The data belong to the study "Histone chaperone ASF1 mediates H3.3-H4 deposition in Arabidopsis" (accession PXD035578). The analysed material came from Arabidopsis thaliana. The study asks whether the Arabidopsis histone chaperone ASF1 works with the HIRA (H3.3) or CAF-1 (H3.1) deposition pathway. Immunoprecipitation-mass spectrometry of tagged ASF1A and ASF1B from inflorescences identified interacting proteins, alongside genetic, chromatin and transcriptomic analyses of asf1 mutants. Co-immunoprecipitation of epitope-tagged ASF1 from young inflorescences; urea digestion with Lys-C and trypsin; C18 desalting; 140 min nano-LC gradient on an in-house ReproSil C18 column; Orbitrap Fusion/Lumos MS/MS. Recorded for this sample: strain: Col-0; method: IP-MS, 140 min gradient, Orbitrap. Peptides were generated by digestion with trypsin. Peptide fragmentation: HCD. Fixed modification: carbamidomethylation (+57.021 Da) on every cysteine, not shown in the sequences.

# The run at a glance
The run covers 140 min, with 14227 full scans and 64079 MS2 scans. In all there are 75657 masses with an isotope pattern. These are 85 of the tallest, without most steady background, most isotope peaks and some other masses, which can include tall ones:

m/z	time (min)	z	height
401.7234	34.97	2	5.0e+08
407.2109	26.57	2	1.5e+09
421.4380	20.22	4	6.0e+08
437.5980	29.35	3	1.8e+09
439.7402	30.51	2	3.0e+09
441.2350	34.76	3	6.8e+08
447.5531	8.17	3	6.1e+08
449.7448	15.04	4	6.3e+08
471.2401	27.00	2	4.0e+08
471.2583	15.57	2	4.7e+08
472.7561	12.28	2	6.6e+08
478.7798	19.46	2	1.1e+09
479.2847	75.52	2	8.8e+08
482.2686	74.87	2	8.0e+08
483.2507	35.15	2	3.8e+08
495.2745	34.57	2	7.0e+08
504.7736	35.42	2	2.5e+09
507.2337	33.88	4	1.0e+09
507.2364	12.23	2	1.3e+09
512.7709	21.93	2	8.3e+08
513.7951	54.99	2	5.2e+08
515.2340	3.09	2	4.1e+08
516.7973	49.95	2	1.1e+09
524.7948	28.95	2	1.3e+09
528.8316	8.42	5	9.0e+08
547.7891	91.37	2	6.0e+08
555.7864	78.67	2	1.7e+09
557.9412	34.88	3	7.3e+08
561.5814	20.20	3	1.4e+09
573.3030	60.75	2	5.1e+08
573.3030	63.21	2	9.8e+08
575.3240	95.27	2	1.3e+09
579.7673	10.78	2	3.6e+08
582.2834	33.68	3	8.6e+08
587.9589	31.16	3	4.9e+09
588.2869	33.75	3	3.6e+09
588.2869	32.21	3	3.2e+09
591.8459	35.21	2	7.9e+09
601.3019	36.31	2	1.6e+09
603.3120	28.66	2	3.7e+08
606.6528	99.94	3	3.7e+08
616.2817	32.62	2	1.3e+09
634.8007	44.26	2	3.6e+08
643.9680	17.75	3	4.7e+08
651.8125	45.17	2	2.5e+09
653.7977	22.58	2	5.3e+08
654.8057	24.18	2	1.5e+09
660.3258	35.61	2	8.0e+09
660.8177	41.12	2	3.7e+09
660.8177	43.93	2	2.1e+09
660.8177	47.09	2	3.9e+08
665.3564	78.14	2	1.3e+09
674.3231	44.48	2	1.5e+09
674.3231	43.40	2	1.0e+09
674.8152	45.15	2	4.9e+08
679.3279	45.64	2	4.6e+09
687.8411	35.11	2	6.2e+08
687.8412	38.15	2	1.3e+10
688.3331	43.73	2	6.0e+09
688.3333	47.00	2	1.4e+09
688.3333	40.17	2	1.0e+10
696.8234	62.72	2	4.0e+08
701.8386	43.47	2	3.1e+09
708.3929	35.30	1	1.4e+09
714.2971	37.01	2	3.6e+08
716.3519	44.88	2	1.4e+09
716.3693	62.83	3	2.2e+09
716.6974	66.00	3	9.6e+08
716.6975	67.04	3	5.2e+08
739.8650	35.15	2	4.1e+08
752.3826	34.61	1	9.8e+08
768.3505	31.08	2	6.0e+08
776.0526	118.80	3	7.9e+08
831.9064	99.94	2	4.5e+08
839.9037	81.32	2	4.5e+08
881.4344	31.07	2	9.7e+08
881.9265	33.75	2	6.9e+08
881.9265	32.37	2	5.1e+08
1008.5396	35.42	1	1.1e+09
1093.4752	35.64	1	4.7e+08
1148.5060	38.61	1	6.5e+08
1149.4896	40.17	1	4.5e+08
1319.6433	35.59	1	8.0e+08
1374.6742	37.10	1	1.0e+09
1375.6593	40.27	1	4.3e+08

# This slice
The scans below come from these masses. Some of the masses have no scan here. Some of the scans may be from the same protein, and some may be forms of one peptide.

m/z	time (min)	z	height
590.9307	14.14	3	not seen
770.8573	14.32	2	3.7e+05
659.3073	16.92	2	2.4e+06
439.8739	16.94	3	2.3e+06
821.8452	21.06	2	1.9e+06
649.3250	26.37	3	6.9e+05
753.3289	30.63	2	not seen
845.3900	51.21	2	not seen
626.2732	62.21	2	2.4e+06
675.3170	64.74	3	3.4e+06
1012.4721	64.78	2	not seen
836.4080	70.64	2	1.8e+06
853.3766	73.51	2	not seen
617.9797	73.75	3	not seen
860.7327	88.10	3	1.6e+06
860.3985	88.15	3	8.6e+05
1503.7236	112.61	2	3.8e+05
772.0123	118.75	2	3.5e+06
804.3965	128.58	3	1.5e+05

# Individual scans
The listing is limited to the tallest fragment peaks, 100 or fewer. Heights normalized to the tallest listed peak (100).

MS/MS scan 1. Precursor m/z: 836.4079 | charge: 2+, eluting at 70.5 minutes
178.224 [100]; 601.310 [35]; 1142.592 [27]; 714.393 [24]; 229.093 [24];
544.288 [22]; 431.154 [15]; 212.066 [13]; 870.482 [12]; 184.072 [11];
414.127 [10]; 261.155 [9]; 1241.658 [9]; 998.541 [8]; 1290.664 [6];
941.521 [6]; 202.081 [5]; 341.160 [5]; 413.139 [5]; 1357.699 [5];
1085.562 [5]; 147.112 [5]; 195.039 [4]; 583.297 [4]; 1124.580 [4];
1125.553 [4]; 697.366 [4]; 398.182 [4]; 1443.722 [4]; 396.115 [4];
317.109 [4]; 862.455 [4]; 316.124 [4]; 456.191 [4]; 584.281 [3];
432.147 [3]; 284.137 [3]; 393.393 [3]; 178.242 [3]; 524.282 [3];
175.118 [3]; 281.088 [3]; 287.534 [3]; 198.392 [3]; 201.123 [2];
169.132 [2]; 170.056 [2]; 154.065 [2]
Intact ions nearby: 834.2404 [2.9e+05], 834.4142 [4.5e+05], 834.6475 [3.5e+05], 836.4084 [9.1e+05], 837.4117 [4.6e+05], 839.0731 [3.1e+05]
ID: NNSDVGSGAGVLGPWNK [0.99]
Source protein: DNA-directed RNA polymerase V subunit 1 (NRPE1, Q5D869)
Explained peaks:
  601.310 y5+
  1142.592 y12+
  714.393 y6+
  229.093 b2+
  544.288 y4+
  431.154 b4+
  212.066 b2-NH3+
  870.482 y8+
  184.072 int. NS-H2O
  414.127 b4-NH3+
  261.155 y2+
  1241.658 y13+
  998.541 y10+
  941.521 y9+
  202.081 int. NS
  341.160 int. GPW
  413.139 b4-H2O+
  1085.562 y11+
  147.112 y1+
  1124.580 y12-H2O+
  697.366 y6-NH3+
  398.182 int. PWN
  1443.722 y15+
  317.109 int. NSD
  316.124 b3+
  584.281 y5-NH3+
  284.137 int. PW

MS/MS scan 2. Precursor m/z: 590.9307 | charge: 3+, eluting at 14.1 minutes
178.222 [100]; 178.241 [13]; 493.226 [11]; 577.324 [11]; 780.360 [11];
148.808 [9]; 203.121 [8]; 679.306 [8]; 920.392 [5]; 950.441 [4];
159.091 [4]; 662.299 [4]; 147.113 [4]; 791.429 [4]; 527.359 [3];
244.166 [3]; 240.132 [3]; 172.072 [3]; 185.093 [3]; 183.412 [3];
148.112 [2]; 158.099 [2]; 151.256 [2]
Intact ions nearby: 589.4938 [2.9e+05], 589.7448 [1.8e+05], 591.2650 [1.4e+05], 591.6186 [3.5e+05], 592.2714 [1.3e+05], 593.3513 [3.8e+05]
ID: KSSETESNGATWGSSDK [0.90]
Source protein: DNA-directed RNA polymerase V subunit 1 (NRPE1, Q5D869)
Explained peaks:
  493.226 y5+
  780.360 y7+
  679.306 y6+
  920.392 b9+
  159.091 immonium W
  662.299 b6+
  147.113 y1+

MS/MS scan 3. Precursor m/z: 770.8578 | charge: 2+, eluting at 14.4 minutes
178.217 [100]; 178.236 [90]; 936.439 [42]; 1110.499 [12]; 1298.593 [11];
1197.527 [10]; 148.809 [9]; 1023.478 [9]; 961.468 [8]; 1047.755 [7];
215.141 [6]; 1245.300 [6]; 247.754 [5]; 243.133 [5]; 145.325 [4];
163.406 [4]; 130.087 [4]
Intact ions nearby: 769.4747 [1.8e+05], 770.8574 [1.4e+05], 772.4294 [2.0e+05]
ID: ELTSSSPSSSSASASR [0.90]
Source protein: PH, RCC1 and FYVE domains-containing protein 1 (PRAF1, Q947D2)
Explained peaks:
  936.439 y10+
  1110.499 y12+
  1298.593 y14+
  1197.527 y13+
  1023.478 y11+
  215.141 a2+
  243.133 b2+

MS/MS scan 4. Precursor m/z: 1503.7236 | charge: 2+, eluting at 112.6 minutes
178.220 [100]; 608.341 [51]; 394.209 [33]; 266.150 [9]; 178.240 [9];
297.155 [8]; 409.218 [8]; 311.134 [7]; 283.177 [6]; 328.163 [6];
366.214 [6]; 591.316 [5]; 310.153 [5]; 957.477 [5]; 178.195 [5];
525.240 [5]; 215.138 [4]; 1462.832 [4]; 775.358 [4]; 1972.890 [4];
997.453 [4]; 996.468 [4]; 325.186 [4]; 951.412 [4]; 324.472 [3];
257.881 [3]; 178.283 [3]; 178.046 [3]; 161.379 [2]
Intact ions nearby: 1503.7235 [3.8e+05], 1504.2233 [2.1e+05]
ID: no reliable match

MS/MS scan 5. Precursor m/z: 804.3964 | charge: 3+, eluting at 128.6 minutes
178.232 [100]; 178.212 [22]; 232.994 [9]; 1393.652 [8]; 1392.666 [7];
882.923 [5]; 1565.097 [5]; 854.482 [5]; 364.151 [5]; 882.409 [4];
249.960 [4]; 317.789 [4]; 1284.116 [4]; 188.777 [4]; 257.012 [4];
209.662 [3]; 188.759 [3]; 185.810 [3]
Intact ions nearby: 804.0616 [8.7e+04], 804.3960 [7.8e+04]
ID: LASEFVEEISCGAYHVAALTSR picked at isotope +1 [0.60]
Source protein: PH, RCC1 and FYVE domains-containing protein 1 (PRAF1, Q947D2), if the peptide is right
Explained peaks:
  1393.652 b13+
  1392.666 y13+
  854.482 y8+
  882.409 y16++

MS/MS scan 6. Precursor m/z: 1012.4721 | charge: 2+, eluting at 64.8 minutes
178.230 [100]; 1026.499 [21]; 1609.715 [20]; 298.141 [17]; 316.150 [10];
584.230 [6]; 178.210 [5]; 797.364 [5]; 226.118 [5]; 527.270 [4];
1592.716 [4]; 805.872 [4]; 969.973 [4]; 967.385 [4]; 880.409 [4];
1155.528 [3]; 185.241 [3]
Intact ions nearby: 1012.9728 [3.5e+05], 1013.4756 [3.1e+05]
ID: DSIVPENNEPTSDVWGHK [0.90]
Source protein: DNA-directed RNA polymerase V subunit 1 (NRPE1, Q5D869)
Explained peaks:
  1026.499 y9+
  1609.715 y14+
  298.141 b3-H2O+
  316.150 b3+
  584.230 int. PENNE
  527.270 y4+
  1592.716 y14-NH3+
  1155.528 y10+

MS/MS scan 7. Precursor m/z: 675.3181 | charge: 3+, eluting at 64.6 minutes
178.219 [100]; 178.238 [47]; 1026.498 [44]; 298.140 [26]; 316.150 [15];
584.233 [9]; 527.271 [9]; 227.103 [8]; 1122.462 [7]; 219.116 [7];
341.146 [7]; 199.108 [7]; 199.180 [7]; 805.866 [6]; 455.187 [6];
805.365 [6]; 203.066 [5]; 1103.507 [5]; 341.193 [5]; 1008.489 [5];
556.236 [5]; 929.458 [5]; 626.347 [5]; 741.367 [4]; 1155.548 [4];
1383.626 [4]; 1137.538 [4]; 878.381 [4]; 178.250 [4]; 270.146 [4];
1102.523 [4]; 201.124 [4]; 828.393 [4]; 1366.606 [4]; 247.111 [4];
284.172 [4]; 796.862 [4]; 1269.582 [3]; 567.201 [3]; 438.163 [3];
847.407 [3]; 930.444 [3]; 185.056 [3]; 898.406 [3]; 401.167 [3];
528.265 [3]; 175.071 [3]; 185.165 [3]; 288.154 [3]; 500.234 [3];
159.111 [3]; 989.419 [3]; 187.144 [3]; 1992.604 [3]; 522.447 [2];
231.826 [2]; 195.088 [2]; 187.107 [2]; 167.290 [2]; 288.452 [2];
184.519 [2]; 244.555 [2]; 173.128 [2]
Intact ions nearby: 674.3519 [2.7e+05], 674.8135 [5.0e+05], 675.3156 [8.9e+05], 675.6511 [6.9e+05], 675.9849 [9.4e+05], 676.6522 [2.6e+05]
The same neutral mass as scan 6, at another charge and at about the same time. The peaks in common include that scan's b3+, y4+, y9+ and y10+.
ID: DSIVPENNEPTSDVWGHK [0.99]
Source protein: DNA-directed RNA polymerase V subunit 1 (NRPE1, Q5D869)
Explained peaks:
  1026.498 y9+
  298.140 b3-H2O+
  316.150 b3+
  584.233 int. PENNE
  527.271 y4+
  341.146 int. PEN
  805.866 y14++ M+1
  455.187 int. PENN
  805.365 y14++
  203.066 b2+
  341.193 y3+
  1008.489 y9-H2O+
  741.367 y6+
  1155.548 y10+
  1383.626 y12+
  1137.538 y10-H2O+
  828.393 y7+
  1366.606 y12-NH3+
  284.172 y2+
  1269.582 y11+
  185.056 b2-H2O+
  401.167 int. PTSD
  175.071 a2+
  288.154 a3+
  500.234 int. PTSDV

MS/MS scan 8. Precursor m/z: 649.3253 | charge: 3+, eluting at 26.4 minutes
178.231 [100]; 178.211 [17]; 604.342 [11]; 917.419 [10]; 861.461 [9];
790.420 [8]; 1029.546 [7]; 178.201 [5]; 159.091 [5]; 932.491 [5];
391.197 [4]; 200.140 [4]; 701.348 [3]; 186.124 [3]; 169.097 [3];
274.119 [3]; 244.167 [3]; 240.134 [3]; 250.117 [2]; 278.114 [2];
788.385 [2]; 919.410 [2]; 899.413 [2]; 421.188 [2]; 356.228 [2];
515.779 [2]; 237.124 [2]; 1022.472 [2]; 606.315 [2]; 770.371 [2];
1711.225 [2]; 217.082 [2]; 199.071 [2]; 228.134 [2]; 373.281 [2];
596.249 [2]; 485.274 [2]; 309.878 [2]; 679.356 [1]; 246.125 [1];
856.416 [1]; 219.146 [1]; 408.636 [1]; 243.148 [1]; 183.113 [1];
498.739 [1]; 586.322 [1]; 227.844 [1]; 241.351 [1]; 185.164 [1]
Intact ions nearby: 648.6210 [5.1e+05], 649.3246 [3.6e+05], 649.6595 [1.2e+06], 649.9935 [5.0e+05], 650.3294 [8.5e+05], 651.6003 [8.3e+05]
ID: KNIETDSEPAAWGSQGKK [0.99]
Source protein: DNA-directed RNA polymerase V subunit 1 (NRPE1, Q5D869)
Explained peaks:
  604.342 y6+
  917.419 b8+
  861.461 y8+
  790.420 y7+
  1029.546 y10+
  159.091 immonium W
  932.491 y9+
  701.348 b6+
  240.134 int. PAA
  788.385 b7+
  899.413 b8-H2O+
  356.228 b3+
  770.371 b7-H2O+
  485.274 b4+
  243.148 b2+
  498.739 b9-H2O++
  586.322 b5+

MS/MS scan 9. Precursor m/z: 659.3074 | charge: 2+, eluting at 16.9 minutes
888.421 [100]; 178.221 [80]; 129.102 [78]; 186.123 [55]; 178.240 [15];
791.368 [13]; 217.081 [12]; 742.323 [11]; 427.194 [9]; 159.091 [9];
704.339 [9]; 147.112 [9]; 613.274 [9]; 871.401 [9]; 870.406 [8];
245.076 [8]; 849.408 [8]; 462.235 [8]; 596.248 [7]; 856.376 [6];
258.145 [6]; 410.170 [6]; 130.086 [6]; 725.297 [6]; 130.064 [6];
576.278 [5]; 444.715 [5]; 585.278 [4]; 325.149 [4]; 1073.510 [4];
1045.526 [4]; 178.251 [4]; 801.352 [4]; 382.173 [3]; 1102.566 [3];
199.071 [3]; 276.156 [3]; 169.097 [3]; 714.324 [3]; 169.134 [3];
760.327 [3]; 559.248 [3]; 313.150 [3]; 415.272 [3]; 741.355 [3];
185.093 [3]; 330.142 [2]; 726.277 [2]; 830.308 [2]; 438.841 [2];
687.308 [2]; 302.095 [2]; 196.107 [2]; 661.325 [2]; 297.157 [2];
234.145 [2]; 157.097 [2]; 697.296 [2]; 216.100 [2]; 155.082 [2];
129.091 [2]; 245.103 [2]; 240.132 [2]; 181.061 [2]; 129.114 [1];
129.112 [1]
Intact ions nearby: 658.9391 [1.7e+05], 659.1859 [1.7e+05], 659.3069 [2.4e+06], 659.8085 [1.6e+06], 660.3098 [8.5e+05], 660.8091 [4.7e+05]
ID: DEGKPSGANWEK [0.99]
Source protein: DNA-directed RNA polymerase V subunit 1 (NRPE1, Q5D869)
Explained peaks:
  888.421 y8+
  129.102 y1-H2O+
  791.368 y7+
  217.081 a2+
  427.194 int. PSGAN
  159.091 immonium W
  704.339 y6+
  147.112 y1+
  613.274 int. PSGANW
  871.401 y8-NH3+
  870.406 y8-H2O+
  245.076 b2+
  462.235 y3+
  856.376 b9+
  258.145 y2-H2O+
  130.086 y1-NH3+
  576.278 y4+
  444.715 y8++
  276.156 y2+
  559.248 y4-NH3+
  313.150 int. PSGA
  330.142 int. SGAN
  687.308 y6-NH3+
  302.095 b3+

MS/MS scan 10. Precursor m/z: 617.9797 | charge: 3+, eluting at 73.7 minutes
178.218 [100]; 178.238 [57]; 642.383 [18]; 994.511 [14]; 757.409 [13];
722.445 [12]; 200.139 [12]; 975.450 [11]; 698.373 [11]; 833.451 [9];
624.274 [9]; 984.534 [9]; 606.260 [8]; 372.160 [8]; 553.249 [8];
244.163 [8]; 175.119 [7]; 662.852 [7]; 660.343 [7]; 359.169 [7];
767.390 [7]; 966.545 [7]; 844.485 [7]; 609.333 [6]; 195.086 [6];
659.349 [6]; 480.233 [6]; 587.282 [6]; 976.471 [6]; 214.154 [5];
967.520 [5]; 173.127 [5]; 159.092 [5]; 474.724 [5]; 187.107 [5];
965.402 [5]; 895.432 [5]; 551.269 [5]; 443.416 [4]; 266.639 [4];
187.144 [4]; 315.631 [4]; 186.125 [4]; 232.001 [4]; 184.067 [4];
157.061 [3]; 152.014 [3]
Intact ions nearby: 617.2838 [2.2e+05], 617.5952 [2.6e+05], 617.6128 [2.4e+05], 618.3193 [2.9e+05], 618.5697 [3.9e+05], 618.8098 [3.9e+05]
ID: GHSSPGTPFNIDPITSPK [0.90]
Source protein: PH, RCC1 and FYVE domains-containing protein 1 (PRAF1, Q947D2)
Explained peaks:
  642.383 y6+
  757.409 y7+
  624.274 b7+
  984.534 y9+
  606.260 b7-H2O+
  244.163 y2+
  195.086 b2+
  967.520 y9-NH3+
  965.402 b10-NH3+

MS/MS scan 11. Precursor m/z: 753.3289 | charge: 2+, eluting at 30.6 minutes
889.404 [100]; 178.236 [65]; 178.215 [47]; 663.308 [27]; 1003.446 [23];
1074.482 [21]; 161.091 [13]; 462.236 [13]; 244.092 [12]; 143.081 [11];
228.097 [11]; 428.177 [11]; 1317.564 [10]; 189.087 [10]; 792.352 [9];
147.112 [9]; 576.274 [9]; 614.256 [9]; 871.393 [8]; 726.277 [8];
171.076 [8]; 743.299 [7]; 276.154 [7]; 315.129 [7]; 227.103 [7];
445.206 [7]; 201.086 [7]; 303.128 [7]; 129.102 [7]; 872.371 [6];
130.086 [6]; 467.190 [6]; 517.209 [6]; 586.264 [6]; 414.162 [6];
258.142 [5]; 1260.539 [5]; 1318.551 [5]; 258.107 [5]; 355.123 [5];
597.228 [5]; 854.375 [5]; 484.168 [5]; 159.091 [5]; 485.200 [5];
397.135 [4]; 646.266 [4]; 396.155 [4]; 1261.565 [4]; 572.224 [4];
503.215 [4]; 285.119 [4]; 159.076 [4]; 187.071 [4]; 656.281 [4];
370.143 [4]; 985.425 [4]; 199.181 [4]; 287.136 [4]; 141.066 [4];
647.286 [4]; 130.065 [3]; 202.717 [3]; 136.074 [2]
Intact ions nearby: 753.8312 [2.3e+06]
ID: STGGEANPESNWEK [0.99]
Source protein: DNA-directed RNA polymerase V subunit 1 (NRPE1, Q5D869)
Explained peaks:
  889.404 y7+
  663.308 y5+
  1003.446 y8+
  1074.482 y9+
  161.091 a2+
  462.236 y3+
  244.092 int. GGE
  228.097 b3-H2O+
  428.177 int. NPES
  1317.564 y12+
  189.087 b2+
  792.352 y6+
  147.112 y1+
  576.274 y4+
  614.256 int. PESNW
  871.393 y7-H2O+
  171.076 b2-H2O+
  743.299 int. PESNWE
  276.154 y2+
  315.129 int. EAN
  227.103 int. PE
  445.206 y7++
  201.086 int. EA
  303.128 b4+
  129.102 y1-H2O+
  872.371 y7-NH3+
  130.086 y1-NH3+
  414.162 b5-H2O+
  258.142 y2-H2O+
  1260.539 y11+
  258.107 int. GEA
  159.091 immonium W
  485.200 b6-H2O+
  503.215 b6+
  285.119 b4-H2O+
  159.076 int. TG
  187.071 int. GE
  985.425 y8-H2O+
  141.066 int. TG-H2O

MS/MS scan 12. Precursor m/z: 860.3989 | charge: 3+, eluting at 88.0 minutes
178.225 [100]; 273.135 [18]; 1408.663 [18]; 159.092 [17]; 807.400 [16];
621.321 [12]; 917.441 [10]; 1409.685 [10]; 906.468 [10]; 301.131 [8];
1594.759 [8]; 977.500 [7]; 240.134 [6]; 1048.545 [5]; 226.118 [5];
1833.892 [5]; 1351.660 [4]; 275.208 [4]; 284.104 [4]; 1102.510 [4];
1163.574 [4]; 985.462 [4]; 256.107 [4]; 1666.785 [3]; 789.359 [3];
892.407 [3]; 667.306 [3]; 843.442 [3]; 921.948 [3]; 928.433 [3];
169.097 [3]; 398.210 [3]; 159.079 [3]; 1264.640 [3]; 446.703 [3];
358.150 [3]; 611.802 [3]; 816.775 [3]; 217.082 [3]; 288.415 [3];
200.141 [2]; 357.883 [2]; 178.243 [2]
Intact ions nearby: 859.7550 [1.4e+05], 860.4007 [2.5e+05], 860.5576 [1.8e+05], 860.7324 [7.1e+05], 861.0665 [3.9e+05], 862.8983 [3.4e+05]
ID: NWGTESAPAAWGSTDAAVWGSSDKK [0.99]
Source protein: DNA-directed RNA polymerase V subunit 1 (NRPE1, Q5D869)
Explained peaks:
  273.135 a2+
  1408.663 y14+
  159.092 immonium W
  807.400 y7+
  621.321 y6+
  917.441 y18++
  906.468 y8+
  301.131 b2+
  1594.759 y15+
  977.500 y9+
  240.134 int. APA
  1048.545 y10+
  1833.892 y18+
  1351.660 y13+
  275.208 y2+
  284.104 b2-NH3+
  1102.510 y22-H2O++
  1163.574 y11+
  789.359 y15-NH3++
  169.097 int. AP
  159.079 int. GT
  1264.640 y12+
  358.150 b3+
  217.082 int. ES

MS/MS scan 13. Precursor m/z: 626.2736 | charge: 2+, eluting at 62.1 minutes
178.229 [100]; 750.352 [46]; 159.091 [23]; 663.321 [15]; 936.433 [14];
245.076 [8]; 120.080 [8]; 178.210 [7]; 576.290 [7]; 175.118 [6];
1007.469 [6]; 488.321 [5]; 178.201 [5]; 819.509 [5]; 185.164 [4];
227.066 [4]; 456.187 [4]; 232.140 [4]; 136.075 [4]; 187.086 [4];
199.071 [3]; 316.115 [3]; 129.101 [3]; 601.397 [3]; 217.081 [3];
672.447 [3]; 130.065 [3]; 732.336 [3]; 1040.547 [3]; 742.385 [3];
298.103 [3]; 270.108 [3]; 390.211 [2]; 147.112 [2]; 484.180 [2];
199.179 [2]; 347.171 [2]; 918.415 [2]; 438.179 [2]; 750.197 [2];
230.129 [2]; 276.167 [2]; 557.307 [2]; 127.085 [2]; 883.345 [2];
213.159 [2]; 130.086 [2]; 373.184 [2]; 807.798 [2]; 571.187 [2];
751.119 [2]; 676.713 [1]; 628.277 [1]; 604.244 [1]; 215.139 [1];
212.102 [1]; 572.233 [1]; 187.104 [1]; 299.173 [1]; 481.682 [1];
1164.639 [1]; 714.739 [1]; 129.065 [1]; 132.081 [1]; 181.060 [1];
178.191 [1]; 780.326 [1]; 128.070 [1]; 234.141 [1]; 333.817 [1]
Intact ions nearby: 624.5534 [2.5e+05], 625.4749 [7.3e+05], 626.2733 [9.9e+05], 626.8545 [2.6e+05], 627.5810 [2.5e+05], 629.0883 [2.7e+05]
ID: EDAWSSWNTR [0.99]
Source protein: DNA-directed RNA polymerase V subunit 1 (NRPE1, Q5D869)
Explained peaks:
  750.352 y6+
  159.091 immonium W
  663.321 y5+
  936.433 y7+
  245.076 b2+
  576.290 y4+
  175.118 y1+
  1007.469 y8+
  227.066 b2-H2O+
  316.115 b3+
  217.081 a2+
  732.336 y6-H2O+
  298.103 b3-H2O+
  390.211 y3+
  484.180 b4-H2O+
  918.415 y7-H2O+
  276.167 y2+
  373.184 y3-NH3+

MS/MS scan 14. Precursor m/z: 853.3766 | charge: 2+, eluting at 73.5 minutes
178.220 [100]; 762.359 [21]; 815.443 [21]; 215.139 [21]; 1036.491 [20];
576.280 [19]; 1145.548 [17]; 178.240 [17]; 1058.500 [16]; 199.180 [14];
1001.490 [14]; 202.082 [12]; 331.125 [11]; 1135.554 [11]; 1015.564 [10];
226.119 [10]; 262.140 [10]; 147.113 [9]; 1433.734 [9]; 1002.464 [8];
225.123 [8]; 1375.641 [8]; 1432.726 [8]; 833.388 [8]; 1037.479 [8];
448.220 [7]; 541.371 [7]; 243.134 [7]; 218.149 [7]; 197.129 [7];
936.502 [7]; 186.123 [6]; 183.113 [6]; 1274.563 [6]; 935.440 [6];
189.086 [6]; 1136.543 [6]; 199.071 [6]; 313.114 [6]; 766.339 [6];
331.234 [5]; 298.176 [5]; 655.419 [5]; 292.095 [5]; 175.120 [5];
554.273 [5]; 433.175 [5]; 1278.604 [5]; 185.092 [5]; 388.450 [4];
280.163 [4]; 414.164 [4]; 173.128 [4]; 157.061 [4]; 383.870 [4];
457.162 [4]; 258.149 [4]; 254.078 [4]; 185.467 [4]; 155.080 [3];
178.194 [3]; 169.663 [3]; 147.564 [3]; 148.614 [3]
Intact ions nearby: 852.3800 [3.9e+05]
ID: NSETESGPAAWGAWDK [0.99]
Source protein: DNA-directed RNA polymerase V subunit 1 (NRPE1, Q5D869)
Explained peaks:
  762.359 y6+
  576.280 y5+
  1145.548 y11+
  1058.500 y10+
  1001.490 y9+
  202.082 b2+
  331.125 b3+
  226.119 int. GPA
  262.140 y2+
  147.113 y1+
  1375.641 y13+
  833.388 y7+
  448.220 y3+
  1274.563 y12+
  313.114 b3-H2O+
  554.273 int. PAAWGA
  414.164 b4-H2O+

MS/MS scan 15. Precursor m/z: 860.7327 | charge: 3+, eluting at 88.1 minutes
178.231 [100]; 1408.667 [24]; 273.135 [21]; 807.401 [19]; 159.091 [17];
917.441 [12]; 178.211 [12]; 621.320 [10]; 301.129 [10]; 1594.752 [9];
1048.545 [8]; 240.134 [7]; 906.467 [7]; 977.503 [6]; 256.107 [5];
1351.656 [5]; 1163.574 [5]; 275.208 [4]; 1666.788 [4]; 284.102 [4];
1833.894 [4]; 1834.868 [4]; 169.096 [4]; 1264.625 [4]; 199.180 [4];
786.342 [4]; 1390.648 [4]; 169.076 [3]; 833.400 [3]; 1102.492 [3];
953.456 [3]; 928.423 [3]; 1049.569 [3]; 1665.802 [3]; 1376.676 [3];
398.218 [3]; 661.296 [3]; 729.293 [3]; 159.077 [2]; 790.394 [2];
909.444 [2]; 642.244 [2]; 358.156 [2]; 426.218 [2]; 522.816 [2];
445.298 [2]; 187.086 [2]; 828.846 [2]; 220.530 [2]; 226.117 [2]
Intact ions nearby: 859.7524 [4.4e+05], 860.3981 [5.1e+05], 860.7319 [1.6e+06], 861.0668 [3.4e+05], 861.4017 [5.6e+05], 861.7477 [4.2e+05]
ID: NWGTESAPAAWGSTDAAVWGSSDKK picked at isotope +1 [0.99]
Source protein: DNA-directed RNA polymerase V subunit 1 (NRPE1, Q5D869)
Explained peaks:
  1408.667 y14+
  273.135 a2+
  807.401 y7+
  159.091 immonium W
  917.441 y18++
  621.320 y6+
  301.129 b2+
  1594.752 y15+
  1048.545 y10+
  240.134 int. APA
  906.467 y8+
  977.503 y9+
  1351.656 y13+
  1163.574 y11+
  275.208 y2+
  284.102 b2-NH3+
  1833.894 y18+
  169.096 int. AP
  1264.625 y12+
  1390.648 y14-H2O+
  833.400 y16++
  1665.802 y16+
  729.293 b7-NH3+
  159.077 int. GT
  358.156 b3+

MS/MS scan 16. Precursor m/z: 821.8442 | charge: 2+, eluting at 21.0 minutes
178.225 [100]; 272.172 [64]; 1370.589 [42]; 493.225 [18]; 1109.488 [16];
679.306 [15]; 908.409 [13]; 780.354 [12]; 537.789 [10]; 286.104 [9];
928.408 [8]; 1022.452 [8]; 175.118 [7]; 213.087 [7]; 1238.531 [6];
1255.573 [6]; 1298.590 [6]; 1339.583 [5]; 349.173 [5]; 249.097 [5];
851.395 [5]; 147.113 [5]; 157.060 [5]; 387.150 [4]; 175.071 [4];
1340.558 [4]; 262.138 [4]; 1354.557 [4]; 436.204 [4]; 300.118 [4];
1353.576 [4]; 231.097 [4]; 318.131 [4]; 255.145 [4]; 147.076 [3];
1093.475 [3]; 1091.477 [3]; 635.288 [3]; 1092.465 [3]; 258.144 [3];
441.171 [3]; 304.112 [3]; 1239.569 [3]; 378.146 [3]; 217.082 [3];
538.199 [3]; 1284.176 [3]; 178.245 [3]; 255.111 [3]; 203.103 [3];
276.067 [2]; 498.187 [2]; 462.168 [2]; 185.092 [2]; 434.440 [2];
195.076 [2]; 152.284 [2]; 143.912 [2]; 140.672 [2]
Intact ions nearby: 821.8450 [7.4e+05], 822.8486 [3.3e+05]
Compared with scan 2, this peptide measures about 128.10 Da lighter. The peaks in common include that scan's y1+, y5+, y6+ and y7+.
ID: SSETESNGATWGSSDK [0.99]
Source protein: DNA-directed RNA polymerase V subunit 1 (NRPE1, Q5D869)
Explained peaks:
  493.225 y5+
  1109.488 y11+
  679.306 y6+
  908.409 y9+
  780.354 y7+
  286.104 b3-H2O+
  1022.452 y10+
  1238.531 y12+
  1339.583 y13+
  349.173 y3+
  851.395 y8+
  147.113 y1+
  157.060 b2-H2O+
  387.150 b4-H2O+
  175.071 b2+
  262.138 y2+
  436.204 y4+
  300.118 int. SET-H2O
  318.131 int. SET
  147.076 a2+
  1093.475 y11-NH3+ M+1
  1091.477 y11-H2O+
  1092.465 y11-NH3+
  304.112 b3+

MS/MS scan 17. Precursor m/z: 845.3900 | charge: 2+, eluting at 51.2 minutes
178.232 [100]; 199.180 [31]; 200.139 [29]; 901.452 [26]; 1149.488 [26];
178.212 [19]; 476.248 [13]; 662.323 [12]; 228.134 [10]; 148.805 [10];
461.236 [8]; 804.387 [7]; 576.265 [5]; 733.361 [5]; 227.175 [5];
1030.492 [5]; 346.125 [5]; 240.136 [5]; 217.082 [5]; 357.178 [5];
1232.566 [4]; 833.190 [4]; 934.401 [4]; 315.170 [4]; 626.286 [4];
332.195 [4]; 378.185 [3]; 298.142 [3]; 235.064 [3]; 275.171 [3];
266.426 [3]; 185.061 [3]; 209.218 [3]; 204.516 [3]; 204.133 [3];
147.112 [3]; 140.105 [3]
ID: NIETDSEPAAWGSQGK [0.99]
Source protein: DNA-directed RNA polymerase V subunit 1 (NRPE1, Q5D869)
Explained peaks:
  200.139 a2+
  901.452 y9+
  476.248 y5+
  662.323 y6+
  228.134 b2+
  804.387 y8+
  733.361 y7+
  1030.492 y10+
  346.125 int. ETD
  240.136 int. PAA
  357.178 b3+
  1232.566 y12+
  315.170 y3-NH3+
  332.195 y3+
  298.142 int. EPA
  204.133 y2+
  147.112 y1+

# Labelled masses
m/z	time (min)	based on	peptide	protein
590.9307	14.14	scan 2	KSSETESNGATWGSSDK	NRPE1
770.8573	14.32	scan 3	ELTSSSPSSSSASASR	PRAF1
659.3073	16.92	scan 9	DEGKPSGANWEK	NRPE1
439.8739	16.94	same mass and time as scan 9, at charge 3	DEGKPSGANWEK	NRPE1
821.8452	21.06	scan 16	SSETESNGATWGSSDK	NRPE1
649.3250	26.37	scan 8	KNIETDSEPAAWGSQGKK	NRPE1
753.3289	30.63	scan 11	STGGEANPESNWEK	NRPE1
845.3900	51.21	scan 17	NIETDSEPAAWGSQGK	NRPE1
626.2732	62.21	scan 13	EDAWSSWNTR	NRPE1
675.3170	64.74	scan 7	DSIVPENNEPTSDVWGHK	NRPE1
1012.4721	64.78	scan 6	DSIVPENNEPTSDVWGHK	NRPE1
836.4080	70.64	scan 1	NNSDVGSGAGVLGPWNK	NRPE1
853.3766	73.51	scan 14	NSETESGPAAWGAWDK	NRPE1
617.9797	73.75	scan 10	GHSSPGTPFNIDPITSPK	PRAF1
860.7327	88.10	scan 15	NWGTESAPAAWGSTDAAVWGSSDKK picked at isotope +1	NRPE1
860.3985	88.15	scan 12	NWGTESAPAAWGSTDAAVWGSSDKK	NRPE1
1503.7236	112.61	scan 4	unlabelled	-
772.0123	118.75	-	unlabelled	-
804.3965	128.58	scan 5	LASEFVEEISCGAYHVAALTSR picked at isotope +1 (uncertain)	PRAF1, if the peptide is right

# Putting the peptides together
- Scans 1, 2, 6, 7, 8, 9, 11, 12, 13, 14, 15, 16 and 17: 11 peptides of DNA-directed RNA polymerase V subunit 1 (NRPE1, Q5D869). These scans cover residues 1304-1315, 1334-1347, 1354-1363, 1401-1418, 1429-1453, 1470-1503 and 1517-1550 of its 1976 residues.
- Scans 3 and 10: 2 peptides of PH, RCC1 and FYVE domains-containing protein 1 (PRAF1, Q947D2). These scans cover residues 148-181 of its 1103 residues. Scan 5 may belong here too.